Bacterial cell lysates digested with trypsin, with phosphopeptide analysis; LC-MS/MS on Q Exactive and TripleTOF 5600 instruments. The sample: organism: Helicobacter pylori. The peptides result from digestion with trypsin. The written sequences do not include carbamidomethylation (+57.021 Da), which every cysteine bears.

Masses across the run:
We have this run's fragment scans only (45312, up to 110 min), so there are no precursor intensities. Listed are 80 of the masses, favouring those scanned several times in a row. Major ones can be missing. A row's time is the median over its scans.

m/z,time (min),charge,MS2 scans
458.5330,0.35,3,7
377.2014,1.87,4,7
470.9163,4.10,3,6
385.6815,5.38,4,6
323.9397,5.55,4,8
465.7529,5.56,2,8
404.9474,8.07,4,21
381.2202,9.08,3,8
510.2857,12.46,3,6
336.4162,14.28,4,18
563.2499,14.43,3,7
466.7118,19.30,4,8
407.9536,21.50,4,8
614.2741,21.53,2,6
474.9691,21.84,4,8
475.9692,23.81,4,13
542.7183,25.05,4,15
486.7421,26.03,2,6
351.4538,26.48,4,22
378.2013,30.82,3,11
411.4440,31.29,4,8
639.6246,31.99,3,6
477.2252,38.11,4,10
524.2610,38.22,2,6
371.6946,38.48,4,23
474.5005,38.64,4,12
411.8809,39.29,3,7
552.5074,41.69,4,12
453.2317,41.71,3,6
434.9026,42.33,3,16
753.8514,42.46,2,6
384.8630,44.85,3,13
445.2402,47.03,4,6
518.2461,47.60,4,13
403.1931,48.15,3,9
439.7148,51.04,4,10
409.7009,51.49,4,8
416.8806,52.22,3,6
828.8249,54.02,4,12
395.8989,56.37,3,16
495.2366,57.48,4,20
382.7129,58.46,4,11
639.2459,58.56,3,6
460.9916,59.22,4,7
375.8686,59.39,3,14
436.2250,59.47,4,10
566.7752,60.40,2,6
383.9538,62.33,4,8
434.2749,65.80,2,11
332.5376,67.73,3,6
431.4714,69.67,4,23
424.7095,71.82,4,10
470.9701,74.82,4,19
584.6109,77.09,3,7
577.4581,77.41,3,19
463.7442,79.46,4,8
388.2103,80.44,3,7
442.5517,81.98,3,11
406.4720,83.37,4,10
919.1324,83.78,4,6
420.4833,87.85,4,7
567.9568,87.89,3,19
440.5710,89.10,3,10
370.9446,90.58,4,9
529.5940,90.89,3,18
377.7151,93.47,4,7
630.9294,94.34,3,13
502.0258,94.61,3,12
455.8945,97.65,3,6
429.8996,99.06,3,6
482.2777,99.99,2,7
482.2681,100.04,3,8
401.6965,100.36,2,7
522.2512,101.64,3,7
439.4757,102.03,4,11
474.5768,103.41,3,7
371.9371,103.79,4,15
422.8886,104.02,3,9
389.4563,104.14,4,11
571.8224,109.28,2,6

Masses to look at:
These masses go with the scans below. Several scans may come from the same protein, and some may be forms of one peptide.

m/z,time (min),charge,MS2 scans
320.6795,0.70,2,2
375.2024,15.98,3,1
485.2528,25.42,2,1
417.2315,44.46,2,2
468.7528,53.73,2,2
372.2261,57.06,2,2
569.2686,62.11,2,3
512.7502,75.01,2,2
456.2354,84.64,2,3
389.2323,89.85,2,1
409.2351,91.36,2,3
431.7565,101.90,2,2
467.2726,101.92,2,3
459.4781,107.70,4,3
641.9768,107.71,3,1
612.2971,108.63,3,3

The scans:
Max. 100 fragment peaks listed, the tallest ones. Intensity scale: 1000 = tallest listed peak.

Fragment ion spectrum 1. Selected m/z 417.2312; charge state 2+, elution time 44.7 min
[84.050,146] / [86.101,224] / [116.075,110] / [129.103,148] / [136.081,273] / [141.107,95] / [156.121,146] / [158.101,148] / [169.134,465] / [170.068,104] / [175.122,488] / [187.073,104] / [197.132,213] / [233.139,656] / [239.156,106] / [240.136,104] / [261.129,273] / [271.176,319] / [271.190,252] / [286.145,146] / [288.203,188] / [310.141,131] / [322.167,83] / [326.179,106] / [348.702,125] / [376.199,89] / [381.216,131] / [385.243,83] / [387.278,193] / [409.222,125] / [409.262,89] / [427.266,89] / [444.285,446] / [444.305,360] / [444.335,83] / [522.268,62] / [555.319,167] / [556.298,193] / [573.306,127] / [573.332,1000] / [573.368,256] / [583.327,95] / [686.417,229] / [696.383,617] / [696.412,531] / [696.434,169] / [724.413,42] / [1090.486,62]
Peak labels:
175.122: y1 +R
288.203: y2 +I
387.278: y3 +V
444.285: y4 +G
573.332: y5 +E
686.417: y6 +L
261.129: b2 +M[+15.9949]L
271.176: y2-NH3
427.266: y4-NH3
555.319: y5-H2O
556.298: y5-NH3
Interpretation: M[+15.9949]LEGVIR
Confidence: very high, 99%

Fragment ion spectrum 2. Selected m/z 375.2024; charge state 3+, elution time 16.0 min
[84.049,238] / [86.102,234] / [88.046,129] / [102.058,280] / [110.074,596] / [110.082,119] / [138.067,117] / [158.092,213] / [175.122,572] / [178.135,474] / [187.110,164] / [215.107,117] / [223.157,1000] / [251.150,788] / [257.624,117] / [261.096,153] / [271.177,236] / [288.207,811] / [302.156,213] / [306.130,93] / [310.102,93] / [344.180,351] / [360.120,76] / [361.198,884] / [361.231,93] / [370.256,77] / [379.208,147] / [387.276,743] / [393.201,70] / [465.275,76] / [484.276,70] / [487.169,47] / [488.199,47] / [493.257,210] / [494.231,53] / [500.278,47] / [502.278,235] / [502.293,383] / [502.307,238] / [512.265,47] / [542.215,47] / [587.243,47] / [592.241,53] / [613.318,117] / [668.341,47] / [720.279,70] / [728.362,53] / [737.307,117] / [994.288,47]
Peak labels:
175.122: y1 +R
288.207: y2 +L
387.276: y3 +V
502.293: y4 +D
251.150: b2 +HI
379.208: b3 +Q
493.257: b4 +N
737.307: b6 +ED
158.092: y1-NH3
271.177: y2-NH3
613.318: y5-H2O
728.362: y6-NH3
361.198: b3-H2O
223.157: a2
110.074: imm. H
Interpretation: HIQNEDVLR
Confidence: very high, 99%

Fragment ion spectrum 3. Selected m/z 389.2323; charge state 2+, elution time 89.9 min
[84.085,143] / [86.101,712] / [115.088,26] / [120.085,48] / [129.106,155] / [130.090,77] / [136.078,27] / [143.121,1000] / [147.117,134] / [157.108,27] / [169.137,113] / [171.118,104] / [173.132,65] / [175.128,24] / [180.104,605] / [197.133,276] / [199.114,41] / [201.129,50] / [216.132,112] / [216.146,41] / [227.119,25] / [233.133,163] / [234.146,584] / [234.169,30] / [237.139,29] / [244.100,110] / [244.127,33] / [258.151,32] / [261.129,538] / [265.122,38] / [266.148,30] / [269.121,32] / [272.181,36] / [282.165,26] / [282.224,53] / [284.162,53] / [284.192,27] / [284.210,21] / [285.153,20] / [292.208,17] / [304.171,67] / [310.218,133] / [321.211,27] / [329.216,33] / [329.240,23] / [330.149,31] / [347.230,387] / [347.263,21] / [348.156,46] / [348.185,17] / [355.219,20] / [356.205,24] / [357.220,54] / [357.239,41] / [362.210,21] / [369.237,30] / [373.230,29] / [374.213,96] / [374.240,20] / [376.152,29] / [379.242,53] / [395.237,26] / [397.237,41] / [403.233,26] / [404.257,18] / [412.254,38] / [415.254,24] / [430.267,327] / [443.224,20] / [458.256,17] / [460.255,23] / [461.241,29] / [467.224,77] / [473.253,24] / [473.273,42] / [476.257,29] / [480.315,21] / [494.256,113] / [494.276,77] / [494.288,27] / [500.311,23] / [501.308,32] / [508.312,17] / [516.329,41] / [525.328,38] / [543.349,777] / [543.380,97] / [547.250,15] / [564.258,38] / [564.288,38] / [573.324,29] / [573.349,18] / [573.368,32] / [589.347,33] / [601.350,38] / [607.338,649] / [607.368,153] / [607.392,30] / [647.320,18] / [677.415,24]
Peak labels:
494.256: y4
607.338: y5 +L
304.171: y5++
284.192: b3 +GIL
216.132: y2-H2O
329.216: y3-H2O
Interpretation: GILM[+15.9949]LSK
Confidence: very high, 99%

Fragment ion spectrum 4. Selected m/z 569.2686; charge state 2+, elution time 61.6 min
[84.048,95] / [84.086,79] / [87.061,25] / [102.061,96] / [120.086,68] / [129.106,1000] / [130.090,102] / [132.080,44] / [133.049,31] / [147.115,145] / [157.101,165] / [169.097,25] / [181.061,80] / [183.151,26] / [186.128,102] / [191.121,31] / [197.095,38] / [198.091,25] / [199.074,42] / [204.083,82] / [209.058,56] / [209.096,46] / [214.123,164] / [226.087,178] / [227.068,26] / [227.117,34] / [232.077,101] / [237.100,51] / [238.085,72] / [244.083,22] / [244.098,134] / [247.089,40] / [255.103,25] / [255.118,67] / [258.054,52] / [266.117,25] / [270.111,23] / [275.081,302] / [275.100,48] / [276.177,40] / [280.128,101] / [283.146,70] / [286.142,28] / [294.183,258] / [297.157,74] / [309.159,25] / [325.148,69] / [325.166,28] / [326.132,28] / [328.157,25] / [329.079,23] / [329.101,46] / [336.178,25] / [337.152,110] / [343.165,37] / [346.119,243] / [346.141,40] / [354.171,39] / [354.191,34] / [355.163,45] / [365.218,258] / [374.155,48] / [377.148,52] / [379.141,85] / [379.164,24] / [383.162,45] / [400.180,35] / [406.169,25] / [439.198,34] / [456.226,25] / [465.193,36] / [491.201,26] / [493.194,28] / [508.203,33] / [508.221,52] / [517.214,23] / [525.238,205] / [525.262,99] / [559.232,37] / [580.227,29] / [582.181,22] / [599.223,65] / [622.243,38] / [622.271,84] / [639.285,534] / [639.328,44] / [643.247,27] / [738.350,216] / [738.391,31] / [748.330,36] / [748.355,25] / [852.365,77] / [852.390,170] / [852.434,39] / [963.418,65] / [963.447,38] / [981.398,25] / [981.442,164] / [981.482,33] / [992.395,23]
Peak labels:
147.115: y1 +K
294.183: y2 +F
365.218: y3 +A
639.285: y5 +NC
738.350: y6 +V
852.390: y7 +N
981.442: y8 +E
286.142: b3 +GVE
400.180: b4 +N
508.221: y4-NH3
622.271: y5-NH3
963.447: y8-H2O
383.162: b4-NH3
346.119: int(NCA)
379.141: int(CAF)
Interpretation: GVENVNCAFK
Confidence: very high, 99%

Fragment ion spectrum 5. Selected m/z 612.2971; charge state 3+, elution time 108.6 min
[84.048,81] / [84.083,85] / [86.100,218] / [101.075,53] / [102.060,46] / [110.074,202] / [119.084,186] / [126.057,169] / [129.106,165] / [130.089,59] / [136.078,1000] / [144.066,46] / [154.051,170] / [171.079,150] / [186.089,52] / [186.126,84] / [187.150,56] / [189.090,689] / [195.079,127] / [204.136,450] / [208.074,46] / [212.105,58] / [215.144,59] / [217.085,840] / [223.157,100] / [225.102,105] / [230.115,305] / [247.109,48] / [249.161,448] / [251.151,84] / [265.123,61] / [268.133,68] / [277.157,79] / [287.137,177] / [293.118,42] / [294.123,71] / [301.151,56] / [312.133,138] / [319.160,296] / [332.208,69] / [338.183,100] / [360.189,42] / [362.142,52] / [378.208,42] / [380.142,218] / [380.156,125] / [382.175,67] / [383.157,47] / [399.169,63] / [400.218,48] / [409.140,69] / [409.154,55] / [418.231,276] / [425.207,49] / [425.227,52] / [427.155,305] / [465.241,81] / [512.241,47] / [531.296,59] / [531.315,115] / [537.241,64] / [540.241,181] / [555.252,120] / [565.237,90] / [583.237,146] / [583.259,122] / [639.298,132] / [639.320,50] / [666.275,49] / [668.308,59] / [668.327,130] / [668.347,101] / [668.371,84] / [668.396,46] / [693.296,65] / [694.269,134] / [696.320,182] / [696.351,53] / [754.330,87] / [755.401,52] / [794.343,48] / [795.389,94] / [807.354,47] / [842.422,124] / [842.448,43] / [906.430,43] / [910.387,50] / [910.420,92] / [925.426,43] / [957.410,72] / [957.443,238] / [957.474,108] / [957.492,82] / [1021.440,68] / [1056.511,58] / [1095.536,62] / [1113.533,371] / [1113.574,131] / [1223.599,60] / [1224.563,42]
Peak labels:
204.136: y2 +GK
319.160: y3 +D
418.231: y4 +V
531.315: y5 +I
668.371: y6 +H
755.401: y7 +S
378.208: y7++
842.448: y8 +S
957.474: y9 +D
1056.511: y10 +V
1113.574: y11 +G
217.085: b2 +SE
380.142: b3 +Y
130.089: y1-NH3
186.126: y2-H2O
301.151: y3-H2O
400.218: y4-H2O
1095.536: y11-H2O
1223.599: y12-H2O
1224.563: y12-NH3
189.090: a2
287.137: int(TQG)
294.123: int(SSH-H2O)
312.133: int(SSH)
338.183: int(SHI)
427.155: int(DSSH)
110.074: imm. H
136.078: imm. Y
Interpretation: SEYITQGVDSSHIVDGK
Confidence: very high, 99%

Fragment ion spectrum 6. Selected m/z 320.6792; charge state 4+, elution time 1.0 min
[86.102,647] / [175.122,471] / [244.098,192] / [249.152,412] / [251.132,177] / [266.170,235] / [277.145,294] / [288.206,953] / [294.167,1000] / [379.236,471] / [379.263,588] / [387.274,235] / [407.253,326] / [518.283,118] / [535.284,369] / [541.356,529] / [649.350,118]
Against scan 2, the neutral mass is about 156.10 Da heavier. Recurring here: scan 2's y1, y2 and y3. Moved by the same mass: that scan's b2 to 407.253 (b3 here), b4 to 649.350 (b5 here).
Peak labels:
175.122: y1 +R
288.206: y2 +L
387.274: y3 +V
294.167: b2 +RH
407.253: b3 +I
649.350: b5 +QN
277.145: b2-NH3
518.283: b4-NH3
266.170: a2
379.263: a3
Interpretation: RHIQNEDVLR
Confidence: very high, 99%

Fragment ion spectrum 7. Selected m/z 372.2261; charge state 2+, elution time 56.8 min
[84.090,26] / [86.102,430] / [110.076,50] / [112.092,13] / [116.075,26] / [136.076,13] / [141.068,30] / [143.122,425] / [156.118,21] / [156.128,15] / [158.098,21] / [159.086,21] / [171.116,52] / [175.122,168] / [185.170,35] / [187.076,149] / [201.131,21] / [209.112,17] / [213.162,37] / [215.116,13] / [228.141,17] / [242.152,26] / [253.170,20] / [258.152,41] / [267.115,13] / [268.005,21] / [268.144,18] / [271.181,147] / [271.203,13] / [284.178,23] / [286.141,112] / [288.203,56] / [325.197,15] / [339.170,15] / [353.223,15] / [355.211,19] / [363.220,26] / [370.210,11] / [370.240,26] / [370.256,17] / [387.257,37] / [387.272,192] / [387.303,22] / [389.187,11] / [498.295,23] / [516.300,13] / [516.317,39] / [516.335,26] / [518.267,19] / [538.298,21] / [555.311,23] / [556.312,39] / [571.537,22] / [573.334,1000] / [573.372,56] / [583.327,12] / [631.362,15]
Peak labels:
175.122: y1 +R
288.203: y2 +I
387.272: y3 +V
516.317: y4 +E
573.334: y5 +G
271.181: y2-NH3
370.240: y3-NH3
498.295: y4-H2O
556.312: y5-NH3
339.170: b4-H2O
363.220: p-H2O++
213.162: int(VI)
286.141: int(GEV)
Interpretation: GLGEVIR
Confidence: very high, 99%

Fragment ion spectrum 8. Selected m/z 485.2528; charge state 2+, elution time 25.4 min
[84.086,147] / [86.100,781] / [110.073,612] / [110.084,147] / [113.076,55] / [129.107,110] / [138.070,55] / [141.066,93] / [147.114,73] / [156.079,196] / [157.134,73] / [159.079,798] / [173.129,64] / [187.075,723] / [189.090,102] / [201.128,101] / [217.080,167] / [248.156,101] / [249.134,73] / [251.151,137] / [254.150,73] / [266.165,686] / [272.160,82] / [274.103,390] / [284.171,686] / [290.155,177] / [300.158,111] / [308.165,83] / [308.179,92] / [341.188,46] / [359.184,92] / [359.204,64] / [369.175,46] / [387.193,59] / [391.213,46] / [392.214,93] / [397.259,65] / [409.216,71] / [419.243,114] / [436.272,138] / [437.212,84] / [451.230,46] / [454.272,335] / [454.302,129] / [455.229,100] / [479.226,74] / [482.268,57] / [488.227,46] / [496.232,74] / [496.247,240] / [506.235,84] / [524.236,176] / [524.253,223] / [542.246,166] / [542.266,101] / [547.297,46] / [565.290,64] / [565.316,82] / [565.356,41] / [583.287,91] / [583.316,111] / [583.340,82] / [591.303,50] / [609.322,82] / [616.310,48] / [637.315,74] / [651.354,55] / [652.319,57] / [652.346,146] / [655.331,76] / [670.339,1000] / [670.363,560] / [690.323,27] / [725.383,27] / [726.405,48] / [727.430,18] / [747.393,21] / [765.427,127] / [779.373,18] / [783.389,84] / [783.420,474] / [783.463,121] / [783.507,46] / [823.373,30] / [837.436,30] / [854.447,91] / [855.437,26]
Peak labels:
147.114: y1 +K
284.171: y2 +H
397.259: y3 +L
454.272: y4 +G
583.316: y5 +E
670.363: y6 +S
187.075: b2 +DA
300.158: b3 +L
387.193: b4 +S
266.165: y2-H2O
436.272: y4-H2O
565.316: y5-H2O
652.346: y6-H2O
765.427: y7-H2O
837.436: y8-NH3
369.175: b4-H2O
159.079: a2
272.160: a3
110.073: imm. H
Interpretation: DALSEGLHK
Confidence: very high, 99%

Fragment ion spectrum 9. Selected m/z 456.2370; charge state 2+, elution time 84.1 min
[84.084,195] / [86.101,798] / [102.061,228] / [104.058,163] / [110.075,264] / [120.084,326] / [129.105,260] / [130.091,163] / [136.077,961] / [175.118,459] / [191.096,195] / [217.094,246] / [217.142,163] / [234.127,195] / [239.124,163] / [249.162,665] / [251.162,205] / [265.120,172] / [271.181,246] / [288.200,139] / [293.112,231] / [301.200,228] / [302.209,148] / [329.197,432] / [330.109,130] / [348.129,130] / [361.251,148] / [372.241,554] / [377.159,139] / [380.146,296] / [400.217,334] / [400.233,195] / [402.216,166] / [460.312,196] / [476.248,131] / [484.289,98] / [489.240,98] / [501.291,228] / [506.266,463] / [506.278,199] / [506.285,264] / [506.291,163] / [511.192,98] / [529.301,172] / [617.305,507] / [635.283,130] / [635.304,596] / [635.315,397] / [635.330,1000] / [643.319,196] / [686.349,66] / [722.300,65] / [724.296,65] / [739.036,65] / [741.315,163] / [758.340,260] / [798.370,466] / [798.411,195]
Peak labels:
175.118: y1 +R
288.200: y2 +I
506.278: y4 +SM
635.315: y5 +E
798.370: y6 +Y
271.181: y2-NH3
402.216: y3-NH3
489.240: y4-NH3
617.305: y5-H2O
249.162: a2
380.146: int(YES)
136.077: imm. Y
Interpretation: LYESMIR
Confidence: high, 85%

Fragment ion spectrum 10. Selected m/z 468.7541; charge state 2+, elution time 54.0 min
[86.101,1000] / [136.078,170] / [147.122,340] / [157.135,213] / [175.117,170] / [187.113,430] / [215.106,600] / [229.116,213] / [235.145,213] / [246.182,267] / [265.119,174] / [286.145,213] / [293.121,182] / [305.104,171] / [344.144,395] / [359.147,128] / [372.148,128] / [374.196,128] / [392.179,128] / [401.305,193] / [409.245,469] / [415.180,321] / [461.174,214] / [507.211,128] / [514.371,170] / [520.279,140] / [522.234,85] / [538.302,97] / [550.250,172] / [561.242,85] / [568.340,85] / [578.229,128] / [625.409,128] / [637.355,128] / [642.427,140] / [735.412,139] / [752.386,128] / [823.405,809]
Peak labels:
246.182: y2 +VK
409.245: y3 +Y
637.355: y5 +VE
752.386: y6 +D
823.405: y7 +A
520.279: y4-H2O
157.135: a2
344.144: int(DVE)
392.179: int(VEY)
415.180: int(ADVE)
507.211: int(DVEY)
136.078: imm. Y
Interpretation: IADVEYVK
Confidence: very high, 98%

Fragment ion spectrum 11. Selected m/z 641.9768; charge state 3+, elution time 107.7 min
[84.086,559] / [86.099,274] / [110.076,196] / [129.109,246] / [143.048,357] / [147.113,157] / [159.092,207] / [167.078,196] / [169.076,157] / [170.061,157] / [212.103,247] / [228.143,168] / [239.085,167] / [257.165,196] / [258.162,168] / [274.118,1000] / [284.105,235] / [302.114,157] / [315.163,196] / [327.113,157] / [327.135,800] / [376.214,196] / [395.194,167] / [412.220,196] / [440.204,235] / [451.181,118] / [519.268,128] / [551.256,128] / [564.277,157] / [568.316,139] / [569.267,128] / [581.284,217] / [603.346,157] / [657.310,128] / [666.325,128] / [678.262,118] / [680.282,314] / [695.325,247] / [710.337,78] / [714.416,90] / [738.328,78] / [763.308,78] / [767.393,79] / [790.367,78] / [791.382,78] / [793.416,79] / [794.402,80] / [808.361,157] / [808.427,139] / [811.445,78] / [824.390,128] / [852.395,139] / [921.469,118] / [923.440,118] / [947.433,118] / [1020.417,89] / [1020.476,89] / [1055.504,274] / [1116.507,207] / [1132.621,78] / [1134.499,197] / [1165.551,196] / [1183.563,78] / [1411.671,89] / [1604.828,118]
Peak labels:
147.113: y1 +K
376.214: y3 +TQ
603.346: y5 +NI
811.445: y7 +HA
1055.504: y9 +DE
302.114: b2 +DW
793.416: y7-H2O
794.402: y7-NH3
1604.828: y14-H2O
284.105: b2-H2O
852.395: b7-NH3
274.118: a2
86.099: imm. L/I
159.092: imm. W
Interpretation: DWPNDIKDEHANITQK
Confidence: high, 90%

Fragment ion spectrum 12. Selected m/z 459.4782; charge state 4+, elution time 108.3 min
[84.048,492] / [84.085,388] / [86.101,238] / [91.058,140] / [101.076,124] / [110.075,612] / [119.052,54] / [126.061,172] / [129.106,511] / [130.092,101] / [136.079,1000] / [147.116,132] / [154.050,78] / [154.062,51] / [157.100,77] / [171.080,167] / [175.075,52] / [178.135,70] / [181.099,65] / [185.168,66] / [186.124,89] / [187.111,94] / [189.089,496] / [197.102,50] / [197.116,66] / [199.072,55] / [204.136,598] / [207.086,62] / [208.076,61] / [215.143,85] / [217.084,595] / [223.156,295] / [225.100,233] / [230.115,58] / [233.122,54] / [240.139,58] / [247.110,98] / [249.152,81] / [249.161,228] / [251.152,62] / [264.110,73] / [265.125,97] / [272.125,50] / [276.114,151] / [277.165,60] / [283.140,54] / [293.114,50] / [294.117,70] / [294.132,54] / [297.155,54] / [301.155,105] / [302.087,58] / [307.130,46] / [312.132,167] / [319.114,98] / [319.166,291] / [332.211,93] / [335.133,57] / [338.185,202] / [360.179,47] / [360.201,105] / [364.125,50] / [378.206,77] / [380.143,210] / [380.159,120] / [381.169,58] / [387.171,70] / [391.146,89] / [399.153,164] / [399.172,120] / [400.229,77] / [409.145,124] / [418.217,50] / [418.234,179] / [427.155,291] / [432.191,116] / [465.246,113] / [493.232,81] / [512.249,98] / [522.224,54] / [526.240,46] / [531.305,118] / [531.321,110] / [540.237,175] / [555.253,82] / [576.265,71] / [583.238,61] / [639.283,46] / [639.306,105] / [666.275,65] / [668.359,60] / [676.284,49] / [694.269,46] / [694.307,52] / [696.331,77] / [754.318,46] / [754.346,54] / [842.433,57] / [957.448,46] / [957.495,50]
The same neutral mass as scan 5, at another charge and at about the same time. Recurring here: that scan's b2, b3, y2, y3, y4, y5, y7++ and y8.
Peak labels:
147.116: y1 +K
204.136: y2 +G
319.166: y3 +D
418.234: y4 +V
531.321: y5 +I
378.206: y7++ +SH
842.433: y8 +S
957.448: y9 +D
217.084: b2 +SE
380.143: b3 +Y
493.232: b4 +I
186.124: y2-H2O
187.111: y2-NH3
301.155: y3-H2O
400.229: y4-H2O
199.072: b2-H2O
576.265: b5-H2O
189.089: a2
272.125: int(GVD)
312.132: int(SSH)
338.185: int(SHI)
465.246: int(HIVD)
110.075: imm. H
136.079: imm. Y
Interpretation: SEYITQGVDSSHIVDGK
Confidence: very high, 99%

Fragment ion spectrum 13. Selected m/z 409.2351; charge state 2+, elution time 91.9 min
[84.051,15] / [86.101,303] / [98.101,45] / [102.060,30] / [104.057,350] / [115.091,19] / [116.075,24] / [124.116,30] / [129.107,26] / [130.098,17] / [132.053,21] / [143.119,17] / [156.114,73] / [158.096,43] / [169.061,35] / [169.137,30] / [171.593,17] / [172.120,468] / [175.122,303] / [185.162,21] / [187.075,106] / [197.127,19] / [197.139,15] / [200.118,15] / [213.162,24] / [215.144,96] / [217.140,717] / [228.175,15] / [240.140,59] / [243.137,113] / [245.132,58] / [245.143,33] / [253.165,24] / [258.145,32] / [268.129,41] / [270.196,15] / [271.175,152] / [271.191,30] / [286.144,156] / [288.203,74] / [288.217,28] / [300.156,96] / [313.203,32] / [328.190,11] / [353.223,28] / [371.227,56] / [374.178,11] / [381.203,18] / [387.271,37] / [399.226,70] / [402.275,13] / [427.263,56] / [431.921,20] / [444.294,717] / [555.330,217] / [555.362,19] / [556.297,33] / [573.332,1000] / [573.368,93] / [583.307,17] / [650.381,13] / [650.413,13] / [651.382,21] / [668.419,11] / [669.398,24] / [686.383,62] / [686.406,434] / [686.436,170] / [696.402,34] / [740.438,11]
Compared with scan 1, the neutral mass is about 15.99 Da lighter. Recurring here: that scan's y1, y2, y3, y4 and y5. Moved by the same mass: that scan's b2 to 245.132.
Peak labels:
175.122: y1 +R
288.203: y2 +I
387.271: y3 +V
444.294: y4 +G
573.332: y5 +E
245.132: b2 +ML
374.178: b3 +E
271.175: y2-NH3
427.263: y4-NH3
555.330: y5-H2O
668.419: y6-H2O
669.398: y6-NH3
217.140: a2
213.162: int(VI)
300.156: int(LEG)
399.226: int(LEGV)
Interpretation: MLEGVIR
Confidence: very high, 99%

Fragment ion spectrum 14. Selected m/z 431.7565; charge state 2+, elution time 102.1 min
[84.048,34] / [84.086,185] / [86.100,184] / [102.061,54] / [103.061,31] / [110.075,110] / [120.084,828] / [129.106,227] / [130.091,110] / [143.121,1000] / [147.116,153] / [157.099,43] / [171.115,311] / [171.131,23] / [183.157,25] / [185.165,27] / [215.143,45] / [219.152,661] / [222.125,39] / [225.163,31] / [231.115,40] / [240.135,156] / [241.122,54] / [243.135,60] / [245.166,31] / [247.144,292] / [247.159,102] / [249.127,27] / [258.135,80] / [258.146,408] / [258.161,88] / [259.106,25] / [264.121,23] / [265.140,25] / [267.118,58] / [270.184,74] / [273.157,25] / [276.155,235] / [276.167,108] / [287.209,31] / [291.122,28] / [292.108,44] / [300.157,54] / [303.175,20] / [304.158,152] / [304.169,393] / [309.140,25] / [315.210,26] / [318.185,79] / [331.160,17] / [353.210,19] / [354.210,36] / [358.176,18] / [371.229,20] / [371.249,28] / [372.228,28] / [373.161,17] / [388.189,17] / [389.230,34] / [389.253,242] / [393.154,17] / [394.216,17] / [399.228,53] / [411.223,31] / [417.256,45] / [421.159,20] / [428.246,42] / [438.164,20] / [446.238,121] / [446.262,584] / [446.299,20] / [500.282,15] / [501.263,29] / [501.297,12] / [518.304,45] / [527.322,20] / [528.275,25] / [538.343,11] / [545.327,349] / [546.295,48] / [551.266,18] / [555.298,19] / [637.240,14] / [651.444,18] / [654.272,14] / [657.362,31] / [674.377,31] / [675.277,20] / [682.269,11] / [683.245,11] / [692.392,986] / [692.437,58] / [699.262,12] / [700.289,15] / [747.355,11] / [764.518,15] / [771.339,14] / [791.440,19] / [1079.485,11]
Peak labels:
276.155: y2 +EK
446.262: y4 +GL
545.327: y5 +V
692.392: y6 +F
171.115: b2 +AV
318.185: b3 +F
417.256: b4 +V
258.146: y2-H2O
371.229: y3-H2O
428.246: y4-H2O
527.322: y5-H2O
674.377: y6-H2O
389.253: a4
270.184: int(VGL)
300.157: int(GLE)
304.169: int(FVG)
Interpretation: AVFVGLEK
Confidence: high, 95%

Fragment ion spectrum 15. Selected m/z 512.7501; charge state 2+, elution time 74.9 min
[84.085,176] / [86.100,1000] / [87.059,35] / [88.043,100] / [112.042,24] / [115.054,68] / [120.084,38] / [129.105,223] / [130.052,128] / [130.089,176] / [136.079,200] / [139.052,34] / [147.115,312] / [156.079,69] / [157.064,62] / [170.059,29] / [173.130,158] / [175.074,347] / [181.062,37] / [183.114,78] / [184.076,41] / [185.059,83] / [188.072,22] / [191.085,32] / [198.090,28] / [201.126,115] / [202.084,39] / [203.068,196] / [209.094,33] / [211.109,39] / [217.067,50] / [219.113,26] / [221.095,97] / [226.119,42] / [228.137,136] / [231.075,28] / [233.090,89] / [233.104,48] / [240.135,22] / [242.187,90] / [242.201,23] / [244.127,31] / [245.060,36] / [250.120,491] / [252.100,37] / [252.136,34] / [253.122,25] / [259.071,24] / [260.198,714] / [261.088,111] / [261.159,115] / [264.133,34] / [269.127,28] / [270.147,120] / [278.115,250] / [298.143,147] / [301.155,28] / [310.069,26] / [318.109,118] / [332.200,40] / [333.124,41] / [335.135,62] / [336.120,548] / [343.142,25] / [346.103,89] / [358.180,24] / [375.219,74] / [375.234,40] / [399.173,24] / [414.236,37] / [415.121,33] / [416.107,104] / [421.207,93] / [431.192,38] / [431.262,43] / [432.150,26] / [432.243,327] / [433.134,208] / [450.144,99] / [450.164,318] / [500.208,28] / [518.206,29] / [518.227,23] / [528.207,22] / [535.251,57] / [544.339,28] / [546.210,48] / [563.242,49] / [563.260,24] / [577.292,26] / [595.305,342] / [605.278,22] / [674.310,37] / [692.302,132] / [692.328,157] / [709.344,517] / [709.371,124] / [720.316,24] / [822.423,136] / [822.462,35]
Peak labels:
147.115: y1 +K
260.198: y2 +I
375.219: y3 +D
432.243: y4 +G
595.305: y5 +Y
709.344: y6 +N
822.423: y7 +I
203.068: b2 +DS
242.187: y2-H2O
414.236: y4-H2O
577.292: y5-H2O
692.328: y6-NH3
185.059: b2-H2O
298.143: b3-H2O
175.074: a2
335.135: int(NYG)
Interpretation: DSINYGDIK
Confidence: very high, 99%

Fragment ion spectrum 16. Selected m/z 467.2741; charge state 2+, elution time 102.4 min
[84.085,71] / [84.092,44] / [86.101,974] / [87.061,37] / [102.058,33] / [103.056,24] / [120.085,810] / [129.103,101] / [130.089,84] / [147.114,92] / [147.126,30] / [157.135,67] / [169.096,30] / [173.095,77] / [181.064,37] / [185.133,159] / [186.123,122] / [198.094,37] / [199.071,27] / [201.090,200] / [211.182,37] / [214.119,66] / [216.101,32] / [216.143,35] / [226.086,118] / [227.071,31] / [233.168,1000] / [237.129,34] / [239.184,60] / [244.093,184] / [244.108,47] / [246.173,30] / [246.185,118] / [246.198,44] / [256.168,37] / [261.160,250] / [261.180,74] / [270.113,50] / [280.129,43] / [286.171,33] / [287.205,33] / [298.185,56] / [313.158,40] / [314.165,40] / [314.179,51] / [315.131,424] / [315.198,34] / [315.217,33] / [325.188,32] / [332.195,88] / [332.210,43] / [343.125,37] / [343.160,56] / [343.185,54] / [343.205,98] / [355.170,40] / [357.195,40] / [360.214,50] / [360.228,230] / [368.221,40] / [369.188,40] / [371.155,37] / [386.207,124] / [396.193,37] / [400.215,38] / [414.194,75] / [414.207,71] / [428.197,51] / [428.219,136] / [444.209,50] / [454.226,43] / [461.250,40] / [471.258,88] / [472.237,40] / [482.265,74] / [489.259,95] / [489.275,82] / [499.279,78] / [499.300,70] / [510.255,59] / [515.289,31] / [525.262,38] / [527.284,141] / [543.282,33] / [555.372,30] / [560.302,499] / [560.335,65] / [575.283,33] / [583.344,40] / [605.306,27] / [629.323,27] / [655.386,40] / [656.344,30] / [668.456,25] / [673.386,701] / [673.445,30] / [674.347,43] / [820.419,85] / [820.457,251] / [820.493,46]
Peak labels:
147.114: y1 +K
246.185: y2 +V
360.228: y3 +N
489.259: y4 +E
560.302: y5 +A
673.386: y6 +L
820.457: y7 +F
261.160: b2 +IF
129.103: y1-H2O
130.089: y1-NH3
471.258: y4-H2O
472.237: y4-NH3
543.282: y5-NH3
655.386: y6-H2O
233.168: a2
315.131: int(AEN)
332.195: int(FLA)
343.160: int(ENV)
Interpretation: IFLAENVK
Confidence: very high, 99%

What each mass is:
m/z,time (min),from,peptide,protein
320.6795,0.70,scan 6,RHIQNEDVLR,pdxJ
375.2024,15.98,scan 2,HIQNEDVLR,pdxJ
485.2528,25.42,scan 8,DALSEGLHK,Tumor necrosis factor alpha-inducing protein (A0A2J9KJH0)
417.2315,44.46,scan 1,M[+15.9949]LEGVIR,rplY
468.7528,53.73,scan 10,IADVEYVK,GIY-YIG nuclease family protein (A0A1Q2S726)
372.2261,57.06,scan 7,GLGEVIR,pdxJ
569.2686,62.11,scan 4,GVENVNCAFK,a variant or close relative of rplY
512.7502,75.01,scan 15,DSINYGDIK,a variant or close relative of Tumor necrosis factor alpha-inducing protein (A0A2J9KJH0)
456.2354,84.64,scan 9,LYESMIR,Cytosine-specific methyltransferase (A0A496H221)
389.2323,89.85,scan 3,GILM[+15.9949]LSK,rplY
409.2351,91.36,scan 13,MLEGVIR,rplY
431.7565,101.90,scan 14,AVFVGLEK,pdxJ
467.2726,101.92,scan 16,IFLAENVK,Cytosine-specific methyltransferase (A0A496H221)
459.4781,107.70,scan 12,SEYITQGVDSSHIVDGK,Tumor necrosis factor alpha-inducing protein (A0A2J9KJH0)
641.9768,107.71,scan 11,DWPNDIKDEHANITQK,GIY-YIG nuclease family protein (A0A1Q2S726)
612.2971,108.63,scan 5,SEYITQGVDSSHIVDGK,Tumor necrosis factor alpha-inducing protein (A0A2J9KJH0)

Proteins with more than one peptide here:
- Scans 1, 3, 4 and 13: 3 peptides of Large ribosomal subunit protein bL25 (rplY, P56078) or of its close relatives.
- Scans 2, 6, 7 and 14: 4 peptides of Pyridoxine 5'-phosphate synthase (pdxJ, A0A6F8EW83). These scans cover residues 49-58, 113-119 and 244-251 of its 262 residues.
- Scans 5, 8, 12 and 15: 3 peptides of Tumor necrosis factor alpha-inducing protein (C2842_03105, A0A2J9KJH0) or of its close relatives.
- Scans 9 and 16: 2 peptides of Cytosine-specific methyltransferase (DD751_07135, A0A496H221). These scans cover residues 103-109 and 118-125 of its 311 residues.
- Scans 10 and 11: 2 peptides of GIY-YIG nuclease family protein (F7218_07745, A0A1Q2S726). These scans cover residues 12-19 and 170-185 of its 207 residues.